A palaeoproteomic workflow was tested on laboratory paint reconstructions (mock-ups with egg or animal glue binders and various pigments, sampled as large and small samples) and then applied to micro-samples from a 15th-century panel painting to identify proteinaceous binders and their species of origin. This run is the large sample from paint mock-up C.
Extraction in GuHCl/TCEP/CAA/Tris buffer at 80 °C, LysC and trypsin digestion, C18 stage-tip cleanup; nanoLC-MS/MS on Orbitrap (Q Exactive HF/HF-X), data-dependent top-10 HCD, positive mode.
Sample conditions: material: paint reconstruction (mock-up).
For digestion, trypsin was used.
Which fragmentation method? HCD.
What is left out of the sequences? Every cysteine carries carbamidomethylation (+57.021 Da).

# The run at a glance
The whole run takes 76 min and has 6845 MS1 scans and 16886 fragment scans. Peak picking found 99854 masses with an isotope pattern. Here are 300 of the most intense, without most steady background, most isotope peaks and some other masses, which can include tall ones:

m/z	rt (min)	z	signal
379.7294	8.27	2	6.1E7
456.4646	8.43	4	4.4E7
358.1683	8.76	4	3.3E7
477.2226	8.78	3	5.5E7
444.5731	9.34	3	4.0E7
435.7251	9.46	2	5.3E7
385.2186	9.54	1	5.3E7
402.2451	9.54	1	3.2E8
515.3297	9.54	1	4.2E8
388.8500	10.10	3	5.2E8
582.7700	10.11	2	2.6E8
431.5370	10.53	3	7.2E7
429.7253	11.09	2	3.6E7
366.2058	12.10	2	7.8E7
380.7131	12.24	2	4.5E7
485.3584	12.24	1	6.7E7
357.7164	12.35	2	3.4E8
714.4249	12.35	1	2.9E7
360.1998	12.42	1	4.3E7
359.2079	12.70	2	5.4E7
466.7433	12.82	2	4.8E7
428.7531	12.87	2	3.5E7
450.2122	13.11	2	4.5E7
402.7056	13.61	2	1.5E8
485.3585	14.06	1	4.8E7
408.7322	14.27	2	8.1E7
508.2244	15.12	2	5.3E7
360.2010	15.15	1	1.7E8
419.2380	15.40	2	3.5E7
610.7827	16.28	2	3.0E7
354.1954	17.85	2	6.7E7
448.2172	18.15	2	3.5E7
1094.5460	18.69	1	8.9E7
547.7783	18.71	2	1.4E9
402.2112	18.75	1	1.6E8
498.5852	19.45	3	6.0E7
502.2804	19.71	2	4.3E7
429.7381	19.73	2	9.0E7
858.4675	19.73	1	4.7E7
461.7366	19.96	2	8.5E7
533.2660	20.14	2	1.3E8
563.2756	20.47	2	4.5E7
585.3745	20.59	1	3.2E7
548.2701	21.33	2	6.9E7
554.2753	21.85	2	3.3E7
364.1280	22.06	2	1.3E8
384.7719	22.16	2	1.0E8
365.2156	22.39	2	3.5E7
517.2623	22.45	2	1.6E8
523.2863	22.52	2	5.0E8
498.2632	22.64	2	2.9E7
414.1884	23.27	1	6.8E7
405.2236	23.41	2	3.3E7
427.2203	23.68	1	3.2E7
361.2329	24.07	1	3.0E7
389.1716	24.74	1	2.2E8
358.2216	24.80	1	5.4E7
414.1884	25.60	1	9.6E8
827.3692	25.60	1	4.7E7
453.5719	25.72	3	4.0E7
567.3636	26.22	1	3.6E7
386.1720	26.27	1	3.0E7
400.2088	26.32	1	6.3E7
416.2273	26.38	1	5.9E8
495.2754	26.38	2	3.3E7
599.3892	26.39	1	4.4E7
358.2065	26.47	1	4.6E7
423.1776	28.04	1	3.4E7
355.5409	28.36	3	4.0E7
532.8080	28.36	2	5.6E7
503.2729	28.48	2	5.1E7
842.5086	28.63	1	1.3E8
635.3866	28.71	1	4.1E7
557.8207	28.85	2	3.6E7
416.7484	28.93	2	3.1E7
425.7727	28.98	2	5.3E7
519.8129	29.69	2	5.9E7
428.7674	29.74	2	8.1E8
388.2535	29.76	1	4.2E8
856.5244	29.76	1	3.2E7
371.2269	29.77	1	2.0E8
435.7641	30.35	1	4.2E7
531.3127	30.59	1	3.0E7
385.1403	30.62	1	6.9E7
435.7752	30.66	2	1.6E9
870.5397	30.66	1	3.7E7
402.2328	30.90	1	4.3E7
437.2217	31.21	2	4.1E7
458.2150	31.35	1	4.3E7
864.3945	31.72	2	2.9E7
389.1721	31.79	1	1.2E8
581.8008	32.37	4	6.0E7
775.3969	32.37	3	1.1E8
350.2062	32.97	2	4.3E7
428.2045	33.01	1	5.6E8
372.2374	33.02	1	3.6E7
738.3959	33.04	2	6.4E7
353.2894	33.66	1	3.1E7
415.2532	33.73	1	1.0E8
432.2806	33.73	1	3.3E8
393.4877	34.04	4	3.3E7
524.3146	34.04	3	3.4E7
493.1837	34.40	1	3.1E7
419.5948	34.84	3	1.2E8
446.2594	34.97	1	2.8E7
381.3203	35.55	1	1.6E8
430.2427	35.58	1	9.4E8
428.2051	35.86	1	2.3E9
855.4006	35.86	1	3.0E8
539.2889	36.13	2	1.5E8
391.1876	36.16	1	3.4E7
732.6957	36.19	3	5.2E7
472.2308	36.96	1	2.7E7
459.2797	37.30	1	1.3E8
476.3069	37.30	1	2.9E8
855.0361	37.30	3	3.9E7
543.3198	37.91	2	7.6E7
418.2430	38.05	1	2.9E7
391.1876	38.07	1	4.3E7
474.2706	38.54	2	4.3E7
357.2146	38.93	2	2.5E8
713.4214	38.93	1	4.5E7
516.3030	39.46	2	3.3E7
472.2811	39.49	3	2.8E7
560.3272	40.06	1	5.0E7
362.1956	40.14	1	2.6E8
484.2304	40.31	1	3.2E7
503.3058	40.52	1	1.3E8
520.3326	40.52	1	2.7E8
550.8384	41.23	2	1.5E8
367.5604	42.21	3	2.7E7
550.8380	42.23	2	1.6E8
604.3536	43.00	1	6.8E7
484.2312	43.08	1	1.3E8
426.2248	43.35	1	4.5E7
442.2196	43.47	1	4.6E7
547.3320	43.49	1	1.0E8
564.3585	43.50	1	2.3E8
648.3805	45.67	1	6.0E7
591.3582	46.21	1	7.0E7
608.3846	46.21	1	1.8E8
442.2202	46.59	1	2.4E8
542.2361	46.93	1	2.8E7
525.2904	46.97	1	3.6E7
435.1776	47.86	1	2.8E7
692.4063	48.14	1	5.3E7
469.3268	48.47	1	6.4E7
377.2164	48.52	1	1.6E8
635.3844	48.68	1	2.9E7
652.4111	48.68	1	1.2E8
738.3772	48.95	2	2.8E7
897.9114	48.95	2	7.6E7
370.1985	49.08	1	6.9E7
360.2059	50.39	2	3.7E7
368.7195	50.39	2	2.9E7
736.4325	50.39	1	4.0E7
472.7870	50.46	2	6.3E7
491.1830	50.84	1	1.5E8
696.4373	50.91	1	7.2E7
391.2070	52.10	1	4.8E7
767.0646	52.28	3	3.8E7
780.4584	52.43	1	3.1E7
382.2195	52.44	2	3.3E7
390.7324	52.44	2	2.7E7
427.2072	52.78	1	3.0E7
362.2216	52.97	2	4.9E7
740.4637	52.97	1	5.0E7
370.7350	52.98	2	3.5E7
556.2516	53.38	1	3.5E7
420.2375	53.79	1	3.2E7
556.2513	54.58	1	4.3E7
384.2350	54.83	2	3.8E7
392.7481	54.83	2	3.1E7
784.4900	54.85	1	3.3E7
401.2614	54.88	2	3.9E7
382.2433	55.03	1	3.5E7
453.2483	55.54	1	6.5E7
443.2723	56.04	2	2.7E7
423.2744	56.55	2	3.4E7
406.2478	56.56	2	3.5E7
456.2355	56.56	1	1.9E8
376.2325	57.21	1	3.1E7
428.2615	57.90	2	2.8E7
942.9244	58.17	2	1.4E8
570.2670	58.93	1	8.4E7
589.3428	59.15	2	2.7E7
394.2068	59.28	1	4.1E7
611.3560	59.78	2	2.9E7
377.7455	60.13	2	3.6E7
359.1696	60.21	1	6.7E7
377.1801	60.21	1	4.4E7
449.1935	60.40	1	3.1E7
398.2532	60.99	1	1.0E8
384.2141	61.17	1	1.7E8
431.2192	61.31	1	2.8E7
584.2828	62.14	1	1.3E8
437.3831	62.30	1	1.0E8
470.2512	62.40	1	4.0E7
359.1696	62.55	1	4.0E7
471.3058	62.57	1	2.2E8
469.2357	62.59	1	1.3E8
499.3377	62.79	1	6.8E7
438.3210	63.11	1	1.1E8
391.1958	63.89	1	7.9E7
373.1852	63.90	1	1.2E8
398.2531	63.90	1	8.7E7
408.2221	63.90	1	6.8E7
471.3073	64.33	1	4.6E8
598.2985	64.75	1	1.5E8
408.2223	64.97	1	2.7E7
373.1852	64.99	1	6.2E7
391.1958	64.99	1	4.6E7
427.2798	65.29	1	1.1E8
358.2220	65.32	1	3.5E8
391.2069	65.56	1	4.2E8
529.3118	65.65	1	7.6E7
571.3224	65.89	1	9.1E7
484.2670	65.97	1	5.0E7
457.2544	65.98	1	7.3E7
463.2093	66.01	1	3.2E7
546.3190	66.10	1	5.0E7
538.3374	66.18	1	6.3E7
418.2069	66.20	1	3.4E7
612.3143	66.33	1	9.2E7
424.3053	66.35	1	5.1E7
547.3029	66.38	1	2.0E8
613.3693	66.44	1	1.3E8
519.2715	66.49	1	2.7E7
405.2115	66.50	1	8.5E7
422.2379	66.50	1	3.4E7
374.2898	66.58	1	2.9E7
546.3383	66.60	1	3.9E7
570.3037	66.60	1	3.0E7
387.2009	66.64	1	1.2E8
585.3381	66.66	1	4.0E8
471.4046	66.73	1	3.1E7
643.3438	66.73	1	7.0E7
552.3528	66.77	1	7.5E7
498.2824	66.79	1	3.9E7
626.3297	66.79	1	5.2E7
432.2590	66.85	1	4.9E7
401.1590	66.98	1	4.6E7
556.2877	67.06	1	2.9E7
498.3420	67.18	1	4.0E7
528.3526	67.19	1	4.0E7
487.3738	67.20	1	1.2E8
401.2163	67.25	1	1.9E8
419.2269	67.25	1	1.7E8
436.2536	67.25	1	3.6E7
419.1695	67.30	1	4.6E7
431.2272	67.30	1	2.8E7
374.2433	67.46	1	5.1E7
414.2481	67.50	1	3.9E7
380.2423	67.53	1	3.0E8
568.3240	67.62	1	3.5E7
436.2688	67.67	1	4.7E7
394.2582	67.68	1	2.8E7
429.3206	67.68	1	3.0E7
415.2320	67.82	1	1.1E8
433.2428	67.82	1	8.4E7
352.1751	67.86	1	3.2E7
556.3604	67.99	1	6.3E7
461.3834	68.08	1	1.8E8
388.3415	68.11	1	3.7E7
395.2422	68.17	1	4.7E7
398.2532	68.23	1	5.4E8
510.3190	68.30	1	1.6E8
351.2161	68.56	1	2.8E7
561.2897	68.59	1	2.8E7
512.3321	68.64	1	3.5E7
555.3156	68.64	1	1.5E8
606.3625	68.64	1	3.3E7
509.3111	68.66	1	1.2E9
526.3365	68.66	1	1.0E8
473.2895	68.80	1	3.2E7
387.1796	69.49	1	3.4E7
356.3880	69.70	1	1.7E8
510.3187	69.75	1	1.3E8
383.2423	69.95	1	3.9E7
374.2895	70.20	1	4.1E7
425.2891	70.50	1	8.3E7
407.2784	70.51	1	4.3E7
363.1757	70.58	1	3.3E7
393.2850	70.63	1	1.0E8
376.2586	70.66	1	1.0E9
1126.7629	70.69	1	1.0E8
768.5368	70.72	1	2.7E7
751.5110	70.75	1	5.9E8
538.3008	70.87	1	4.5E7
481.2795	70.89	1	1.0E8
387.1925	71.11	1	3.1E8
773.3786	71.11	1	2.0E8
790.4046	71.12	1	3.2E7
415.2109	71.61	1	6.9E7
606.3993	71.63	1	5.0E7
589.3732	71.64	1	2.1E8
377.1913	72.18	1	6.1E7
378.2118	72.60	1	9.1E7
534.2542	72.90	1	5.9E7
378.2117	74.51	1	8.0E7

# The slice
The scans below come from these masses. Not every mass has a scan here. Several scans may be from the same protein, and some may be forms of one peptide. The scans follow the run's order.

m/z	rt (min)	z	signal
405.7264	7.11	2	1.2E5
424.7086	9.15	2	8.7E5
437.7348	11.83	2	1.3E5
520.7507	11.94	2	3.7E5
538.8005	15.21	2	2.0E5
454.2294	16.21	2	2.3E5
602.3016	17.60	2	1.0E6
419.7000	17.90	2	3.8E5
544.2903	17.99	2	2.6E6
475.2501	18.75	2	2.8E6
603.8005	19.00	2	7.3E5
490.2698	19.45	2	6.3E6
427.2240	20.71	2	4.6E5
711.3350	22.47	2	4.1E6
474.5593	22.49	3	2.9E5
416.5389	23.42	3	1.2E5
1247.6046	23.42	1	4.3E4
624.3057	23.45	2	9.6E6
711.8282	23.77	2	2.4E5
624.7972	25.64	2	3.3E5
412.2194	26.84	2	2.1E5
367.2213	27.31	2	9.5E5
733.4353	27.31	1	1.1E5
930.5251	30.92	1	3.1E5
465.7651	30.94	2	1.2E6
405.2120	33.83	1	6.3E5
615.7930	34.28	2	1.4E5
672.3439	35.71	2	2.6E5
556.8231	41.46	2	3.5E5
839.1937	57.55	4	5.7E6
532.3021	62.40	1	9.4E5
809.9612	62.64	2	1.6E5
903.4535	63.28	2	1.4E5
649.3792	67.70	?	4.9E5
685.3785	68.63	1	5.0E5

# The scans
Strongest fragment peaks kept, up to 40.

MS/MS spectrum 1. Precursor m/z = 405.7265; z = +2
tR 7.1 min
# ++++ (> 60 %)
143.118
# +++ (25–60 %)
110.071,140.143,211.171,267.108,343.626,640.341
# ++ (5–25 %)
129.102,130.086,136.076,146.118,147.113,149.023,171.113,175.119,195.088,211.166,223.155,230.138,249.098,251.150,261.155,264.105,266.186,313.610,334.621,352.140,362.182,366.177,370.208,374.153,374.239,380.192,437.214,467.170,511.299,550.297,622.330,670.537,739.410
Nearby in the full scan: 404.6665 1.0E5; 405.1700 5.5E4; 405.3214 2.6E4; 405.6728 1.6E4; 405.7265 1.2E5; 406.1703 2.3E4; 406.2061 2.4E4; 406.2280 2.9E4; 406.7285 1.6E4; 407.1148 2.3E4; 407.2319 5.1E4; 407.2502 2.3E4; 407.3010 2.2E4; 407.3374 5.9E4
Peptide matches:
  AVEHINK (good)
Annotated peaks: 110.071 -> imm. H, 129.102 -> y1-H2O, 130.086 -> y1-NH3, 143.118 -> a2, 147.113 -> y1, 171.113 -> b2, 223.155 -> HI-CO internal, 249.098 -> EH-H2O internal, 251.150 -> HI internal, 261.155 -> y2, 267.108 -> EH internal, 362.182 -> EHI-H2O internal, 366.177 -> VEH internal, 370.208 -> y6 2+, 374.239 -> y3, 380.192 -> EHI internal, 437.214 -> b4, 511.299 -> y4, 550.297 -> b5, 622.330 -> y5-H2O, 640.341 -> y5, 739.410 -> y6

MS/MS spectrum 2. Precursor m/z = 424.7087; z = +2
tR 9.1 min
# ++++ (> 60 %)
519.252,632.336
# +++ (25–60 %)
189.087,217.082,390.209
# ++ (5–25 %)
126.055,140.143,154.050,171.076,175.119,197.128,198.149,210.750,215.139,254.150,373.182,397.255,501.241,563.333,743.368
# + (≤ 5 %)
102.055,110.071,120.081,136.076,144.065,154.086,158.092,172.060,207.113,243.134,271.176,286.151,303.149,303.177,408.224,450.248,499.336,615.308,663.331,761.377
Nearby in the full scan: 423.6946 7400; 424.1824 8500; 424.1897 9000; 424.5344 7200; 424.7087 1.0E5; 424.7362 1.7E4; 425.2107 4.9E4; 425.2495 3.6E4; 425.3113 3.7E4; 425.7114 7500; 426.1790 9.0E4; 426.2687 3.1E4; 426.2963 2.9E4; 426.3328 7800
Peptide matches:
  SEIESQR (firm)
Source protein: Apolipoprotein B (APOB, A0A8V0XV56, Gallus gallus)
Annotated peaks: 102.055 -> imm. E, 158.092 -> y1-NH3, 175.119 -> y1, 189.087 -> a2, 215.139 -> EI-CO internal, 217.082 -> b2, 243.134 -> EI internal, 286.151 -> y2-NH3, 303.177 -> y2, 373.182 -> y3-NH3, 390.209 -> y3, 501.241 -> y4-H2O, 519.252 -> y4, 615.308 -> y5-NH3, 632.336 -> y5, 743.368 -> y6-H2O, 761.377 -> y6

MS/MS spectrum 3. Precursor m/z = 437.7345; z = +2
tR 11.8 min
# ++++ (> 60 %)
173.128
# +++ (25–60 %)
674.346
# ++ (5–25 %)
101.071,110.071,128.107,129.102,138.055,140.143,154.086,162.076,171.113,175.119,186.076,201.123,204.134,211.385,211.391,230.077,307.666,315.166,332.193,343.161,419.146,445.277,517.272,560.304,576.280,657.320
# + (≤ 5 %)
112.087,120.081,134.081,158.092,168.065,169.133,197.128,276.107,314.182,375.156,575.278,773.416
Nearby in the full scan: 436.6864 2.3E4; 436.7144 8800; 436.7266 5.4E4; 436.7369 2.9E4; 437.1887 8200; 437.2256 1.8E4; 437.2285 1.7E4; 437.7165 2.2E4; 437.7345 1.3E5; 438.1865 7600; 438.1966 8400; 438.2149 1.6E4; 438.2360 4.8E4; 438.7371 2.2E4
Peptide matches:
  TVNDLQGK (firm)
Source protein: Ovotransferrin (P02789, Gallus gallus)
Annotated peaks: 101.071 -> imm. Q, 129.102 -> y1-H2O, 173.128 -> a2, 201.123 -> b2, 204.134 -> y2, 230.077 -> ND internal, 314.182 -> y3-H2O, 315.166 -> b3, 332.193 -> y3, 343.161 -> NDL internal, 445.277 -> y4, 560.304 -> y5, 657.320 -> y6-NH3, 674.346 -> y6, 773.416 -> y7

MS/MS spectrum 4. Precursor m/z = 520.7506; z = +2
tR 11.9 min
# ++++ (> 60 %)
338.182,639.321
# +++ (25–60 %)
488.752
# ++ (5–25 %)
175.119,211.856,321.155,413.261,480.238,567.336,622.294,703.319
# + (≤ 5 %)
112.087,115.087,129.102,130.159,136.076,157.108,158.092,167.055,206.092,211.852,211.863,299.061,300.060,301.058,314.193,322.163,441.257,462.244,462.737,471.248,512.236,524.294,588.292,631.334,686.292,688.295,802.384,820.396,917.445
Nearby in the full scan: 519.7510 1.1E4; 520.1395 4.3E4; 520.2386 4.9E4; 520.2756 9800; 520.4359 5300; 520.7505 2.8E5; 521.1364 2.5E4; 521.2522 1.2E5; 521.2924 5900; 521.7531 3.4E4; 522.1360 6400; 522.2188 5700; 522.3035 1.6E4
Peptide matches:
  RANVM(ox)DYR (firm)
Source protein: Ovotransferrin (P02789, Gallus gallus)
Annotated peaks: 112.087 -> imm. R-NH3, 136.076 -> imm. Y, 157.108 -> y1-H2O, 158.092 -> y1-NH3, 175.119 -> y1, 314.193 -> a3, 321.155 -> y2-NH3, 338.182 -> y2, 413.261 -> a4, 441.257 -> b4, 488.752 -> precursor-CH4SO 2+, 512.236 -> precursor-NH3 2+, 524.294 -> b5-CH4SO, 588.292 -> b5, 639.321 -> b6-CH4SO, 686.292 -> b6-NH3, 703.319 -> b6, 802.384 -> b7-CH4SO, 820.396 -> y7-CH4SO

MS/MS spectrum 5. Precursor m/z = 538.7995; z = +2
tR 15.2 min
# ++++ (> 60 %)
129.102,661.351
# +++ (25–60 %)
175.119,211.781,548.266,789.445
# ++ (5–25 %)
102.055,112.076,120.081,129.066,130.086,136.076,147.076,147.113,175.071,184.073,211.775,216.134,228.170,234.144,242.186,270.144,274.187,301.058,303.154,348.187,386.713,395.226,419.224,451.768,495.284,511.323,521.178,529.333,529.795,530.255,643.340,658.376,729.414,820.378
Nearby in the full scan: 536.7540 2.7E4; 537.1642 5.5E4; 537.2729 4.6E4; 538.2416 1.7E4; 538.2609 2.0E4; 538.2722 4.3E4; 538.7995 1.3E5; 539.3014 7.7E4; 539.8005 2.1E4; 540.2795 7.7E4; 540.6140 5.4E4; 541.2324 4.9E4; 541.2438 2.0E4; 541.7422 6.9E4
Peptide matches:
  SSLKLEANSK (firm)
Source protein: Apolipoprotein B (APOB, A0A8V0XV56, Gallus gallus)
Annotated peaks: 102.055 -> imm. E, 129.102 -> y1-H2O, 130.086 -> y1-NH3, 147.076 -> a2, 147.113 -> y1, 175.071 -> b2, 216.134 -> y2-H2O, 234.144 -> y2, 242.186 -> LK internal, 270.144 -> b3-H2O, 348.187 -> y3, 386.713 -> y7-NH3 2+, 395.226 -> y7 2+, 419.224 -> y4, 451.768 -> y8 2+, 495.284 -> y9 2+, 511.323 -> b5-H2O, 529.333 -> b5, 529.795 -> precursor-H2O 2+, 530.255 -> y5-H2O, 548.266 -> y5, 643.340 -> y6-H2O, 658.376 -> b6, 661.351 -> y6, 729.414 -> b7, 789.445 -> y7

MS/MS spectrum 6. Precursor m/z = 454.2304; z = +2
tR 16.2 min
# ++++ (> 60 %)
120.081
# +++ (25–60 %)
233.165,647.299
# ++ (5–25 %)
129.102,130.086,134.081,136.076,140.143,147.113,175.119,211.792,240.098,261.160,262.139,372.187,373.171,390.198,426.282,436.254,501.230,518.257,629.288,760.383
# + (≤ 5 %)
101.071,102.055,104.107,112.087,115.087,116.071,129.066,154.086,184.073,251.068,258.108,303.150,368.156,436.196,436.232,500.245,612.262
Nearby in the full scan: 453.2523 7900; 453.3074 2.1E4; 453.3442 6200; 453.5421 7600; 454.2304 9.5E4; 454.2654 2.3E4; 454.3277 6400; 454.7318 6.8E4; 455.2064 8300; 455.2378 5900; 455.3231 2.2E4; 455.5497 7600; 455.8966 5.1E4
Peptide matches:
  FLEQENK (firm)
Source protein: Keratin 75 (KRT75, A0A8V0ZYC5, Gallus gallus) (or a close relative)
Annotated peaks: 101.071 -> imm. Q, 102.055 -> imm. E, 120.081 -> imm. F, 129.102 -> y1-H2O, 130.086 -> y1-NH3, 147.113 -> y1, 233.165 -> a2, 240.098 -> EQ-H2O internal, 258.108 -> EQ internal, 261.160 -> b2, 372.187 -> b3-H2O, 373.171 -> y3-NH3, 390.198 -> b3, 500.245 -> b4-H2O, 501.230 -> b4-NH3, 518.257 -> b4, 629.288 -> b5-H2O, 647.299 -> b5, 760.383 -> y6

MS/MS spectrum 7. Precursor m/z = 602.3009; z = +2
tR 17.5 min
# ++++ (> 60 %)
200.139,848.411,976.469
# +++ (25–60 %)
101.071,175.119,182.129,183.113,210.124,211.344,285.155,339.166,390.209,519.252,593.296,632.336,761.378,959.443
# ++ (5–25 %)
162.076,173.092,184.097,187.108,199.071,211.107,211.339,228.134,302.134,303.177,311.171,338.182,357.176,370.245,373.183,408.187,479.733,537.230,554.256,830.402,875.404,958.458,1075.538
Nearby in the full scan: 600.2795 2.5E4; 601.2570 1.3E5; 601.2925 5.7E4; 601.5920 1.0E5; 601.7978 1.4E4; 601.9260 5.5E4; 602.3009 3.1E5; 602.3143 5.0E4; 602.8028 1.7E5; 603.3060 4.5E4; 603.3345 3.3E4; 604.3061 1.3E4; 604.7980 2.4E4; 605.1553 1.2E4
Against scan 2, this peptide measures about 355.18 Da heavier. Recurring here: scan 2's y1, y2, y3, y4, y5 and y6.
Peptide matches:
  QVQSEIESQR (firm)
Source protein: Apolipoprotein B (APOB, A0A8V0XV56, Gallus gallus)
Annotated peaks: 101.071 -> a1, 175.119 -> y1, 200.139 -> a2, 210.124 -> b2-H2O, 211.107 -> b2-NH3, 228.134 -> b2, 303.177 -> y2, 338.182 -> b3-H2O, 339.166 -> b3-NH3, 373.183 -> y3-NH3, 390.209 -> y3, 479.733 -> y8-H2O 2+, 519.252 -> y4, 554.256 -> b5-H2O, 593.296 -> precursor-H2O 2+, 632.336 -> y5, 761.378 -> y6, 830.402 -> y7-H2O, 848.411 -> y7, 958.458 -> y8-H2O, 959.443 -> y8-NH3, 976.469 -> y8, 1075.538 -> y9

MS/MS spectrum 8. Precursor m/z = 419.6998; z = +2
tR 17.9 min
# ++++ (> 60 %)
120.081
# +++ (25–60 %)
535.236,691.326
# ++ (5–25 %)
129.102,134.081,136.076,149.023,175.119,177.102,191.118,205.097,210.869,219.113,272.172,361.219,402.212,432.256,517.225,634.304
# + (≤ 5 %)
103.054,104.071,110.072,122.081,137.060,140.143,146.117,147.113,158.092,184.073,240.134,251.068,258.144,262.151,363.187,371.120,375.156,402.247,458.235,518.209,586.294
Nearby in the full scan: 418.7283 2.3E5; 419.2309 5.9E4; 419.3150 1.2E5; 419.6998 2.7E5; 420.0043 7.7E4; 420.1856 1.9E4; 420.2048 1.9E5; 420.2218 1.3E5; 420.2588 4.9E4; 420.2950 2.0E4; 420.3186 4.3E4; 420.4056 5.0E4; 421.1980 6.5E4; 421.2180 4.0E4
Peptide matches:
  FGVN(deam)GSEK (good)
Source protein: Ovotransferrin (P02789, Gallus gallus)
Annotated peaks: 120.081 -> imm. F, 129.102 -> y1-H2O, 147.113 -> y1, 177.102 -> a2, 205.097 -> b2, 258.144 -> y2-H2O, 363.187 -> y3, 517.225 -> y5-H2O, 518.209 -> y5-NH3, 535.236 -> y5, 634.304 -> y6, 691.326 -> y7

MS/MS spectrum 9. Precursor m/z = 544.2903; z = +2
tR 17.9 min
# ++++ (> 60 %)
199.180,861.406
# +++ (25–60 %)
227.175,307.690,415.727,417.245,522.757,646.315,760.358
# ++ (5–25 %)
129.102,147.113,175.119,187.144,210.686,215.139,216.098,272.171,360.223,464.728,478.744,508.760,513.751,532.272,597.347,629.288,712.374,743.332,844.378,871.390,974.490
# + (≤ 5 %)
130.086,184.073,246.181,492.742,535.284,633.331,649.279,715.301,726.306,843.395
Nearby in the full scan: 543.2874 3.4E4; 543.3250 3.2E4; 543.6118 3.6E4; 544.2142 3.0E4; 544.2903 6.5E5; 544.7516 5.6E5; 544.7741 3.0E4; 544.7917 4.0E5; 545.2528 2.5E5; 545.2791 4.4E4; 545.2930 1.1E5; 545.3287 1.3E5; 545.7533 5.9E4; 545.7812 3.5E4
Peptide matches:
  LLTNNDGNVK (firm)
Source protein: Apolipoprotein B (APOB, A0A8V0XV56, Gallus gallus)
Annotated peaks: 129.102 -> y1-H2O, 130.086 -> y1-NH3, 147.113 -> y1, 187.144 -> LT-CO internal, 199.180 -> a2, 215.139 -> LT internal, 216.098 -> TN internal, 227.175 -> b2, 246.181 -> y2, 360.223 -> y3, 417.245 -> y4, 478.744 -> y9-H2O 2+, 532.272 -> y5, 535.284 -> precursor-H2O 2+, 629.288 -> y6-NH3, 646.315 -> y6, 743.332 -> y7-NH3, 760.358 -> y7, 843.395 -> y8-H2O, 844.378 -> y8-NH3, 861.406 -> y8, 974.490 -> y9

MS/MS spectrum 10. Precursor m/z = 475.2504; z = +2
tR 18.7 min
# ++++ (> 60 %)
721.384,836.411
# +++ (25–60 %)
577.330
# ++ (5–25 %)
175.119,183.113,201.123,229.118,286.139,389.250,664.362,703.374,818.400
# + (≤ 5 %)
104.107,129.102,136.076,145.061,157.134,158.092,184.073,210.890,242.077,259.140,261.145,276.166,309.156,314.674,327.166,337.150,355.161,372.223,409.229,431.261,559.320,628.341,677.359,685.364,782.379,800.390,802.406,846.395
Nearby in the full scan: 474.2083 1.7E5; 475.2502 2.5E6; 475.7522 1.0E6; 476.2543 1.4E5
Peptide matches:
  LDGSTSLTR (firm)
Source protein: Apolipoprotein B (APOB, A0A8V0XV56, Gallus gallus)
Annotated peaks: 145.061 -> GS internal, 158.092 -> y1-NH3, 175.119 -> y1, 201.123 -> a2, 229.118 -> b2, 259.140 -> y2-NH3, 276.166 -> y2, 286.139 -> b3, 355.161 -> b4-H2O, 372.223 -> y3-NH3, 389.250 -> y3, 559.320 -> y5-H2O, 577.330 -> y5, 664.362 -> y6, 703.374 -> y7-H2O, 721.384 -> y7, 818.400 -> y8-H2O, 836.411 -> y8

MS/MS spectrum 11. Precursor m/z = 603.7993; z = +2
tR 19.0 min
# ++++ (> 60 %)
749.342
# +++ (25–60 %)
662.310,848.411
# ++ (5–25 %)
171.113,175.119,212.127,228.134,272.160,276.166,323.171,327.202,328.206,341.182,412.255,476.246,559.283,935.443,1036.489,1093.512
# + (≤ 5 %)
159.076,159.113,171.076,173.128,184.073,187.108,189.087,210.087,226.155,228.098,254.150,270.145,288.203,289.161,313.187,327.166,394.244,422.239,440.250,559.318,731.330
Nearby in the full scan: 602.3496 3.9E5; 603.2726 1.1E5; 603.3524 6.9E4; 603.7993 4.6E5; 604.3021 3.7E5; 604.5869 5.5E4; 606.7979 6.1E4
Peptide matches:
  LGTSVSGEAETR (firm)
Source protein: Apolipoprotein B (APOB, A0A8V0XV56, Gallus gallus)
Annotated peaks: 159.076 -> GT internal, 159.113 -> SV-CO internal, 171.076 -> TS-H2O internal, 171.113 -> b2, 175.119 -> y1, 187.108 -> SV internal, 189.087 -> TS internal, 254.150 -> b3-H2O, 272.160 -> b3, 276.166 -> y2, 341.182 -> b4-H2O, 440.250 -> b5-H2O, 476.246 -> y4, 662.310 -> y6, 731.330 -> y7-H2O, 749.342 -> y7, 848.411 -> y8, 935.443 -> y9, 1036.489 -> y10, 1093.512 -> y11

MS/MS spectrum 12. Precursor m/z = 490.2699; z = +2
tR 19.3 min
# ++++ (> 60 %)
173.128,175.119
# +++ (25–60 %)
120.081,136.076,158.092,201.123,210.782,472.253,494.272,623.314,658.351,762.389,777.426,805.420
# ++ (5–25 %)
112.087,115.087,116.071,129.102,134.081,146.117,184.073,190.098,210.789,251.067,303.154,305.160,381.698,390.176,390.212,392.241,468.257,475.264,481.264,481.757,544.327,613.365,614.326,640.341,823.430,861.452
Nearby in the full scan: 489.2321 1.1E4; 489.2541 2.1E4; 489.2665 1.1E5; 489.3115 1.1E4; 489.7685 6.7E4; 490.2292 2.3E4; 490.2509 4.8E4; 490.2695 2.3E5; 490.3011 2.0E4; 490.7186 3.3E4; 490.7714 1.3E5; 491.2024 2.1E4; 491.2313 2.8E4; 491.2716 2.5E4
Peptide matches:
  SLREATFR (firm)
Source protein: Apolipoprotein B (APOB, A0A8V0XV56, Gallus gallus)
Annotated peaks: 112.087 -> imm. R-NH3, 120.081 -> imm. F, 158.092 -> y1-NH3, 173.128 -> a2, 175.119 -> y1, 201.123 -> b2, 303.154 -> y5-H2O 2+, 305.160 -> y2-NH3, 381.698 -> y6-NH3 2+, 390.212 -> y6 2+, 468.257 -> b4-H2O, 481.264 -> precursor-H2O 2+, 481.757 -> precursor-NH3 2+, 494.272 -> y4, 623.314 -> y5, 640.341 -> b6-H2O, 658.351 -> b6, 762.389 -> y6-NH3, 777.426 -> a7, 805.420 -> b7

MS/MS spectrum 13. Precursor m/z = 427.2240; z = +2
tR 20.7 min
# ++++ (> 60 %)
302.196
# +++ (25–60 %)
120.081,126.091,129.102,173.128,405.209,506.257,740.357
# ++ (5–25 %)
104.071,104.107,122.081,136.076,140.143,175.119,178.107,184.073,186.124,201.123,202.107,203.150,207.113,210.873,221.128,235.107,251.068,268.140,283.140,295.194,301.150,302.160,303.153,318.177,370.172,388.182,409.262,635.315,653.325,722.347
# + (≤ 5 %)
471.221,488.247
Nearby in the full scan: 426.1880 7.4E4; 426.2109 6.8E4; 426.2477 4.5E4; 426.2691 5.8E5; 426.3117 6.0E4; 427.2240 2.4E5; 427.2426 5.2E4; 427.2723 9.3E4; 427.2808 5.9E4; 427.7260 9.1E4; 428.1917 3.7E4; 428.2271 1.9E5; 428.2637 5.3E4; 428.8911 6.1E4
Peptide matches:
  ISFTSNGK (firm)
Source protein: Apolipoprotein B (APOB, A0A8V0XV56, Gallus gallus)
Annotated peaks: 120.081 -> imm. F, 129.102 -> y1-H2O, 173.128 -> a2, 186.124 -> y2-H2O, 201.123 -> b2, 301.150 -> y3-NH3, 318.177 -> y3, 388.182 -> y4-NH3, 405.209 -> y4, 488.247 -> y5-H2O, 506.257 -> y5, 635.315 -> y6-H2O, 653.325 -> y6, 722.347 -> y7-H2O, 740.357 -> y7

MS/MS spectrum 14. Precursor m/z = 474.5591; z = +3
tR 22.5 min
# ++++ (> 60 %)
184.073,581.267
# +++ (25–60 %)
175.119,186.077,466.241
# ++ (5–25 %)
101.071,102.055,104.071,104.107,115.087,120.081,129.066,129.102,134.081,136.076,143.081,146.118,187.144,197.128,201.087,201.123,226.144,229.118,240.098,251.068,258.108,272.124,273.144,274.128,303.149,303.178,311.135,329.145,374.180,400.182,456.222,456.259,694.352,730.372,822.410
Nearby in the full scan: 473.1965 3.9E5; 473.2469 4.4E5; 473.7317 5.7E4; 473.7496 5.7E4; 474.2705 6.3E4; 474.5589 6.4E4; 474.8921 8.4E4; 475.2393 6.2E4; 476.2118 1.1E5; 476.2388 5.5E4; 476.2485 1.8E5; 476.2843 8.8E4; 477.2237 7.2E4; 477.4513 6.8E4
Peptide matches:
  AAEQAEQIDYQR (firm)
Source protein: Apolipoprotein B (APOB, A0A8V0XV56, Gallus gallus)
Annotated peaks: 101.071 -> imm. Q, 102.055 -> imm. E, 115.087 -> a2, 136.076 -> imm. Y, 143.081 -> b2, 175.119 -> y1, 272.124 -> b3, 303.178 -> y2, 311.135 -> AEQ-H2O internal, 329.145 -> AEQ internal, 400.182 -> b4, 466.241 -> y3, 581.267 -> y4, 694.352 -> y5, 822.410 -> y6

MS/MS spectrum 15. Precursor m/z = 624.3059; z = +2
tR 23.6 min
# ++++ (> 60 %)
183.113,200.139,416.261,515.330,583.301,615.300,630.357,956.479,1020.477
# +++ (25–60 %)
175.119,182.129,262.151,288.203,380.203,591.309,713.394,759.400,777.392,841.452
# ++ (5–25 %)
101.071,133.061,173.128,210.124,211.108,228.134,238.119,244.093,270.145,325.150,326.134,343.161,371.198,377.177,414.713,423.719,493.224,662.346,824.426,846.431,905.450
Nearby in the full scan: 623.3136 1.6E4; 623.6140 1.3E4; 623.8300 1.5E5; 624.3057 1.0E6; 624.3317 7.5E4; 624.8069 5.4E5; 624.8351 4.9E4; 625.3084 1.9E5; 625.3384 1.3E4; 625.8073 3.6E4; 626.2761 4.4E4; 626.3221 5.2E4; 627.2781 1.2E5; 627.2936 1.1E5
Peptide matches:
  QVDQM(ox)DVQLR (firm)
Source protein: Apolipoprotein B (APOB, A0A8V0XV56, Gallus gallus)
Annotated peaks: 101.071 -> a1, 175.119 -> y1, 200.139 -> a2, 210.124 -> b2-H2O, 211.108 -> b2-NH3, 228.134 -> b2, 244.093 -> DQ internal, 288.203 -> y2, 325.150 -> b3-H2O, 326.134 -> b3-NH3, 343.161 -> b3, 416.261 -> y3, 515.330 -> y4, 615.300 -> precursor-H2O 2+, 630.357 -> y5, 713.394 -> y6-CH4SO, 777.392 -> y6, 841.452 -> y7-CH4SO, 905.450 -> y7, 956.479 -> y8-CH4SO, 1020.477 -> y8

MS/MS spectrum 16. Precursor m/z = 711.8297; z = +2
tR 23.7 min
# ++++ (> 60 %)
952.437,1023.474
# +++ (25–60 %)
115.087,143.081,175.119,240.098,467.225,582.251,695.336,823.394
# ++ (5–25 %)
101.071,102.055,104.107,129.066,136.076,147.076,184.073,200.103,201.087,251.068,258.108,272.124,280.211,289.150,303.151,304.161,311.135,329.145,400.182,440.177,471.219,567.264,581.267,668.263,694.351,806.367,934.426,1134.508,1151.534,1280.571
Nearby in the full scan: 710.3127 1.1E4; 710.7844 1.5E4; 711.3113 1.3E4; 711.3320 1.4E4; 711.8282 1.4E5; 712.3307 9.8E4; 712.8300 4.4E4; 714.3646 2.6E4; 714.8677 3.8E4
Compared with scan 14, this peptide measures about 0.99 Da heavier. The peaks in common include that scan's b2, b3, b4 and y1. Moved by the same mass: scan 14's y2 to 304.161, y3 to 467.225, y4 to 582.251, y5 to 695.336, y6 to 823.394.
Peptide matches:
  AAEQAEQIDYQ(deam)R (firm)
Source protein: Apolipoprotein B (APOB, A0A8V0XV56, Gallus gallus)
Annotated peaks: 101.071 -> imm. Q, 102.055 -> imm. E, 115.087 -> a2, 136.076 -> imm. Y, 143.081 -> b2, 175.119 -> y1, 200.103 -> QA internal, 201.087 -> AE internal, 240.098 -> EQ-H2O internal, 258.108 -> EQ internal, 272.124 -> b3, 304.161 -> y2, 311.135 -> AEQ-H2O internal, 329.145 -> AEQ internal, 400.182 -> b4, 467.225 -> y3, 471.219 -> b5, 567.264 -> y9-H2O 2+, 582.251 -> y4, 695.336 -> y5, 806.367 -> y6-NH3, 823.394 -> y6, 934.426 -> y7-H2O, 952.437 -> y7, 1023.474 -> y8, 1134.508 -> y9-NH3, 1151.534 -> y9, 1280.571 -> y10

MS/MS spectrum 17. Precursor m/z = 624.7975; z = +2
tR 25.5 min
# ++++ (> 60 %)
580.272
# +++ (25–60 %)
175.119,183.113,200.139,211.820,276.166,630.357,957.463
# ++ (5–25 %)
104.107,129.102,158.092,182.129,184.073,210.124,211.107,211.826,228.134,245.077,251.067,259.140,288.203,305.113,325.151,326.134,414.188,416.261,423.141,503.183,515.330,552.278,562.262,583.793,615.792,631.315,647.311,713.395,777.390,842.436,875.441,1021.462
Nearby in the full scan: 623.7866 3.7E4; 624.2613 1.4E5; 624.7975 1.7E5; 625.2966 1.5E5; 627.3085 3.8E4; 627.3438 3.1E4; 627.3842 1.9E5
Against scan 15, this peptide measures about 0.98 Da heavier. Shared peaks include scan 15's b2, y1, y2, y3, y4, y5 and y6. Moved by the same mass: that scan's y8 to 1021.462.
Peptide matches:
  QVDQ(deam)M(ox)DVQLR (firm)
Source protein: Apolipoprotein B (APOB, A0A8V0XV56, Gallus gallus)
Annotated peaks: 158.092 -> y1-NH3, 175.119 -> y1, 200.139 -> a2, 210.124 -> b2-H2O, 211.107 -> b2-NH3, 228.134 -> b2, 288.203 -> y2, 325.151 -> b3-H2O, 326.134 -> b3-NH3, 416.261 -> y3, 515.330 -> y4, 615.792 -> precursor-H2O 2+, 630.357 -> y5, 713.395 -> y6-CH4SO, 777.390 -> y6, 842.436 -> y7-CH4SO, 957.463 -> y8-CH4SO, 1021.462 -> y8

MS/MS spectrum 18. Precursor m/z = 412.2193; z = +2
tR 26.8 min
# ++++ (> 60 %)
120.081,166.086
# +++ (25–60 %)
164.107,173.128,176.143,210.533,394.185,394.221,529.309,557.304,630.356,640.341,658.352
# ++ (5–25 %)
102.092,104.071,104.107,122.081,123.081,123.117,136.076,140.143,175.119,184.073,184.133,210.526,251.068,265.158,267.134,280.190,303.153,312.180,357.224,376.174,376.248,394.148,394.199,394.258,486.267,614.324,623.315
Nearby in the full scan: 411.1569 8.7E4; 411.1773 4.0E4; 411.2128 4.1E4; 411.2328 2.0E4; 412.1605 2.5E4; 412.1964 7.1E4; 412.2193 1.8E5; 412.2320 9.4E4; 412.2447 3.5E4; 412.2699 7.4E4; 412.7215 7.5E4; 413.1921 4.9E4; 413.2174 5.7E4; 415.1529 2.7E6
Peptide matches:
  SLREATF (firm)
Source protein: Apolipoprotein B (APOB, A0A8V0XV56, Gallus gallus)
Annotated peaks: 120.081 -> imm. F, 166.086 -> y1, 173.128 -> a2, 267.134 -> y2, 303.153 -> y5-H2O 2+, 357.224 -> b3, 486.267 -> b4, 529.309 -> a5, 557.304 -> b5, 623.315 -> y5, 630.356 -> a6, 640.341 -> b6-H2O, 658.352 -> b6

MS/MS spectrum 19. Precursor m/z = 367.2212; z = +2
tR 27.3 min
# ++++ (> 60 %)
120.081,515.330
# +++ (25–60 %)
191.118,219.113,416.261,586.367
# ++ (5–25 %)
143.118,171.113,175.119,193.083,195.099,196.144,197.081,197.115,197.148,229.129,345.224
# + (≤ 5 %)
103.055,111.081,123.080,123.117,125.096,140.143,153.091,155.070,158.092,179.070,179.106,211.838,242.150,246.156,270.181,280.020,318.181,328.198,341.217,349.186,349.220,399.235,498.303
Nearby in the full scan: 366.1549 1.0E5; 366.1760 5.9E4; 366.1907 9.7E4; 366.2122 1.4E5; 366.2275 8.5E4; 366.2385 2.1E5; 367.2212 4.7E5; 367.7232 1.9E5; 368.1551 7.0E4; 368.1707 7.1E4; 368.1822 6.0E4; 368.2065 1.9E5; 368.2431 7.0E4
Peptide matches:
  FAVAVAR (firm)
Source protein: Ovotransferrin (P02789, Gallus gallus)
Annotated peaks: 120.081 -> imm. F, 143.118 -> AV-CO internal, 158.092 -> y1-NH3, 171.113 -> AV internal, 175.119 -> y1, 191.118 -> a2, 219.113 -> b2, 229.129 -> y2-NH3, 242.150 -> AVA internal, 246.156 -> y2, 270.181 -> VAV internal, 318.181 -> b3, 328.198 -> y3-NH3, 341.217 -> AVAV internal, 345.224 -> y3, 399.235 -> y4-NH3, 416.261 -> y4, 498.303 -> y5-NH3, 515.330 -> y5, 586.367 -> y6

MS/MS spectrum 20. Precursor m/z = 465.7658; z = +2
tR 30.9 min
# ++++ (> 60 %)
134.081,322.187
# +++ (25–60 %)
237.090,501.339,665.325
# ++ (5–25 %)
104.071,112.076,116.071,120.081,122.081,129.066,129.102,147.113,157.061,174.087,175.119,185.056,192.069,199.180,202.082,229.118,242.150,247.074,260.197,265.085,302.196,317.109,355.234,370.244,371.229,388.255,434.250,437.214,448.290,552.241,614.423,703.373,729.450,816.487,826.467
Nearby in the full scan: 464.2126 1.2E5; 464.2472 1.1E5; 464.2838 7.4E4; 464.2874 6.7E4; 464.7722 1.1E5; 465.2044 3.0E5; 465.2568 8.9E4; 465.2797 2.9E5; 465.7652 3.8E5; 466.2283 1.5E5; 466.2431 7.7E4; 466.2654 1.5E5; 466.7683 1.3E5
Peptide matches:
  NSDIIQIK (firm)
Source protein: Apolipoprotein B (APOB, A0A8V0XV56, Gallus gallus)
Annotated peaks: 129.102 -> y1-H2O, 147.113 -> y1, 174.087 -> a2, 185.056 -> b2-NH3, 202.082 -> b2, 260.197 -> y2, 317.109 -> b3, 355.234 -> IIQ internal, 370.244 -> y3-H2O, 371.229 -> y3-NH3, 388.255 -> y3, 501.339 -> y4, 614.423 -> y5, 729.450 -> y6, 816.487 -> y7

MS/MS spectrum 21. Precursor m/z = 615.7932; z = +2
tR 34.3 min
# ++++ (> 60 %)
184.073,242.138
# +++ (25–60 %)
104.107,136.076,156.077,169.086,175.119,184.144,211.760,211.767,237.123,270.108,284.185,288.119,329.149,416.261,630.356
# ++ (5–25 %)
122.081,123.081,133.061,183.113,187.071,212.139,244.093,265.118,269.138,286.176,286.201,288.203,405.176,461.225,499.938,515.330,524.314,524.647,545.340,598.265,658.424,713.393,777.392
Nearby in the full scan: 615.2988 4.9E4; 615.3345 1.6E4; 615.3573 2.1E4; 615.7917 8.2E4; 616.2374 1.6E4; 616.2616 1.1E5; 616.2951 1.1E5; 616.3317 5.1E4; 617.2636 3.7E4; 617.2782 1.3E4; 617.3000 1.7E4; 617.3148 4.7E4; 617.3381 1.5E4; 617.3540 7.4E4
Against scan 15, the neutral mass is about 17.03 Da lighter. Shared peaks include that scan's y1, y2, y3, y4, y5 and y6.
Peptide matches:
  (pyro)-QVDQM(ox)DVQLR (firm)
Source protein: Apolipoprotein B (APOB, A0A8V0XV56, Gallus gallus)
Annotated peaks: 175.119 -> y1, 183.113 -> a2, 288.203 -> y2, 416.261 -> y3, 515.330 -> y4, 630.356 -> y5, 713.393 -> y6-CH4SO, 777.392 -> y6

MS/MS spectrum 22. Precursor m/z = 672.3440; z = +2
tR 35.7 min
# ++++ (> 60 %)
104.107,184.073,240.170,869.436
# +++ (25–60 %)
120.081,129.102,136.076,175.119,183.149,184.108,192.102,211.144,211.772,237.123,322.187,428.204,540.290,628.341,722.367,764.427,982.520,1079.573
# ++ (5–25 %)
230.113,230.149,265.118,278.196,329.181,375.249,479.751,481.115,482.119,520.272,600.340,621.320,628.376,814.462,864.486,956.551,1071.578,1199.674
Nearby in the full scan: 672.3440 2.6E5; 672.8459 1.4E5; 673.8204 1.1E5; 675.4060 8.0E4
Peptide matches:
  YTPLFTTTGSQK (firm)
Source protein: Apolipoprotein B (APOB, A0A8V0XV56, Gallus gallus)
Annotated peaks: 120.081 -> imm. F, 129.102 -> y1-H2O, 136.076 -> imm. Y, 237.123 -> a2, 265.118 -> b2, 520.272 -> y5, 540.290 -> y10 2+, 621.320 -> y6, 722.367 -> y7, 869.436 -> y8, 982.520 -> y9, 1079.573 -> y10

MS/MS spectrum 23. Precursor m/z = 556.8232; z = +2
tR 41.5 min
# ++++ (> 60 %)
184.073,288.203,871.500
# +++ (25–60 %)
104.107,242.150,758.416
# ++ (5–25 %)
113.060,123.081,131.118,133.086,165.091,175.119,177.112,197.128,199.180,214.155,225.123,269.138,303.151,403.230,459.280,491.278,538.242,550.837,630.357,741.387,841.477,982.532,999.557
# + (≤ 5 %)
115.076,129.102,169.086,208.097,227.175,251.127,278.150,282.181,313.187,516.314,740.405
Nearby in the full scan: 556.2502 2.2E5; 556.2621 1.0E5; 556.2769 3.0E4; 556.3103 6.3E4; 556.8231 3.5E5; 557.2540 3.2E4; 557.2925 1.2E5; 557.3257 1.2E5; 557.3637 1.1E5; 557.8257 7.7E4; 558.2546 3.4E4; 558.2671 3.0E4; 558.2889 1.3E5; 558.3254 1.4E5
Peptide matches:
  IQIQNIDIR (firm)
Source protein: Apolipoprotein B (APOB, A0A8V0XV56, Gallus gallus)
Annotated peaks: 175.119 -> y1, 214.155 -> a2, 225.123 -> b2-NH3, 242.150 -> b2, 288.203 -> y2, 403.230 -> y3, 491.278 -> y8-H2O 2+, 516.314 -> y4, 630.357 -> y5, 740.405 -> y6-H2O, 741.387 -> y6-NH3, 758.416 -> y6, 871.500 -> y7, 982.532 -> y8-NH3, 999.557 -> y8

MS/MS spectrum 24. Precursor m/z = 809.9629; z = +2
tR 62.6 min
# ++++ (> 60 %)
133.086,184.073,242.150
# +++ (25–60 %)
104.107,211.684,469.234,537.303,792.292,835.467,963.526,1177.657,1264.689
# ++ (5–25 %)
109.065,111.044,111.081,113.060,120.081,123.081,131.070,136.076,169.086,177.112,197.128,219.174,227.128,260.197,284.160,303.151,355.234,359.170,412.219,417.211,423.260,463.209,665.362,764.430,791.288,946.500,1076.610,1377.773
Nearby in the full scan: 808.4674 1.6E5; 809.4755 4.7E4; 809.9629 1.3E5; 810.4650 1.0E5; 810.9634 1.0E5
Peptide matches:
  GAILSTLQAVQNYLK (firm)
Source protein: Apolipoprotein B (APOB, A0A8V0XV56, Gallus gallus)
Annotated peaks: 136.076 -> imm. Y, 242.150 -> b3, 260.197 -> y2, 355.234 -> b4, 423.260 -> y3, 537.303 -> y4, 665.362 -> y5, 764.430 -> y6, 835.467 -> y7, 946.500 -> y8-NH3, 963.526 -> y8, 1076.610 -> y9, 1177.657 -> y10, 1264.689 -> y11, 1377.773 -> y12

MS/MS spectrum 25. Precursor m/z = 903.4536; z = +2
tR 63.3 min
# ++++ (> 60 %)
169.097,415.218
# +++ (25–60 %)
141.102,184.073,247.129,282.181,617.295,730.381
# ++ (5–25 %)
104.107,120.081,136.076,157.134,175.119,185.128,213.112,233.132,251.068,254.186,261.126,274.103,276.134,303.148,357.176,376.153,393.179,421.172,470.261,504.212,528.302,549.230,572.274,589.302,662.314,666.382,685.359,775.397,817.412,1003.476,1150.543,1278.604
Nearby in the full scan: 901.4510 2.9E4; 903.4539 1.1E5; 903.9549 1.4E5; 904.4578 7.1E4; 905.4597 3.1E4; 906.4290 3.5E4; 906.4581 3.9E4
Peptide matches:
  M(ox)IDQLISGEFQLPAID (firm)
Source protein: Apolipoprotein B (APOB, A0A8V0XV56, Gallus gallus)
Annotated peaks: 120.081 -> imm. F, 141.102 -> PA-CO internal, 157.134 -> AI-CO internal, 169.097 -> PA internal, 185.128 -> AI internal, 233.132 -> a2, 247.129 -> y2, 261.126 -> b2, 274.103 -> SGE internal, 276.134 -> FQ internal, 282.181 -> LPA internal, 357.176 -> IDQ internal, 376.153 -> b3, 415.218 -> y4, 421.172 -> SGEF internal, 470.261 -> IDQL internal, 504.212 -> b4, 528.302 -> y5, 589.302 -> a5, 617.295 -> b5, 666.382 -> b6-CH4SO, 730.381 -> b6, 817.412 -> b7, 1003.476 -> b9, 1150.543 -> b10, 1278.604 -> b11

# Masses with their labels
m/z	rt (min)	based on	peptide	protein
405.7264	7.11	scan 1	AVEHINK	-
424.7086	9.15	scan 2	SEIESQR	APOB
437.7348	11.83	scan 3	TVNDLQGK	Ovotransferrin (P02789)
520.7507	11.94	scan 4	RANVM(ox)DYR	Ovotransferrin (P02789)
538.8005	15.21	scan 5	SSLKLEANSK	APOB
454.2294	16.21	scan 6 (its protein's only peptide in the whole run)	FLEQENK	KRT75 (or a close relative) (rests on one peptide)
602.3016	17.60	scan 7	QVQSEIESQR	APOB
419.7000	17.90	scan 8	FGVN(deam)GSEK	Ovotransferrin (P02789)
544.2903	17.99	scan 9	LLTNNDGNVK	APOB
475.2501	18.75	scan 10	LDGSTSLTR	APOB
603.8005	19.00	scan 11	LGTSVSGEAETR	APOB
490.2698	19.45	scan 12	SLREATFR	APOB
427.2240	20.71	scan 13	ISFTSNGK	APOB
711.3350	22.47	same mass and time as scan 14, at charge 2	AAEQAEQIDYQR	APOB
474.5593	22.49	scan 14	AAEQAEQIDYQR	APOB
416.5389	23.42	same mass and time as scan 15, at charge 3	QVDQM(ox)DVQLR	APOB
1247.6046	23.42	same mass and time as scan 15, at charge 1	QVDQM(ox)DVQLR	APOB
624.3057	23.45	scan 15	QVDQM(ox)DVQLR	APOB
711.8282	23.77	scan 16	AAEQAEQIDYQ(deam)R	APOB
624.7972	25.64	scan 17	QVDQ(deam)M(ox)DVQLR	APOB
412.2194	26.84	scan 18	SLREATF	APOB
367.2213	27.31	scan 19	FAVAVAR	Ovotransferrin (P02789)
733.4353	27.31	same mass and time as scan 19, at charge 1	FAVAVAR	Ovotransferrin (P02789)
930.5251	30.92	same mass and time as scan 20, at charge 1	NSDIIQIK	APOB
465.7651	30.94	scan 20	NSDIIQIK	APOB
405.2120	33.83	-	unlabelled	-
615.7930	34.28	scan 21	(pyro)-QVDQM(ox)DVQLR	APOB
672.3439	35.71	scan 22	YTPLFTTTGSQK	APOB
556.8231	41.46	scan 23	IQIQNIDIR	APOB
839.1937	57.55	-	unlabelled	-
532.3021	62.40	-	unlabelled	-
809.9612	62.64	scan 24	GAILSTLQAVQNYLK	APOB
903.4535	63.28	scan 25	M(ox)IDQLISGEFQLPAID	APOB
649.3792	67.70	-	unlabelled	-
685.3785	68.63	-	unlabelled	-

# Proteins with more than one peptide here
- Scans 2, 5, 7, 9, 10, 11, 12, 13, 14, 15, 16, 17, 18, 20, 21, 22, 23, 24 and 25: 16 peptides of Apolipoprotein B (APOB, A0A8V0XV56, Gallus gallus). These scans cover residues 2077-2091, 2262-2270, 2597-2604, 2666-2681, 2837-2848, 2910-2917, 2978-2987, 3039-3048, 3373-3381, 3522-3531, 3567-3578, 4043-4050, 4117-4126 and 4150-4161 of its 4631 residues.
- Scans 3, 4, 8 and 19: 4 peptides of Ovotransferrin (P02789, Gallus gallus). These scans cover residues 124-131, 451-457, 594-601 and 634-641 of its 705 residues.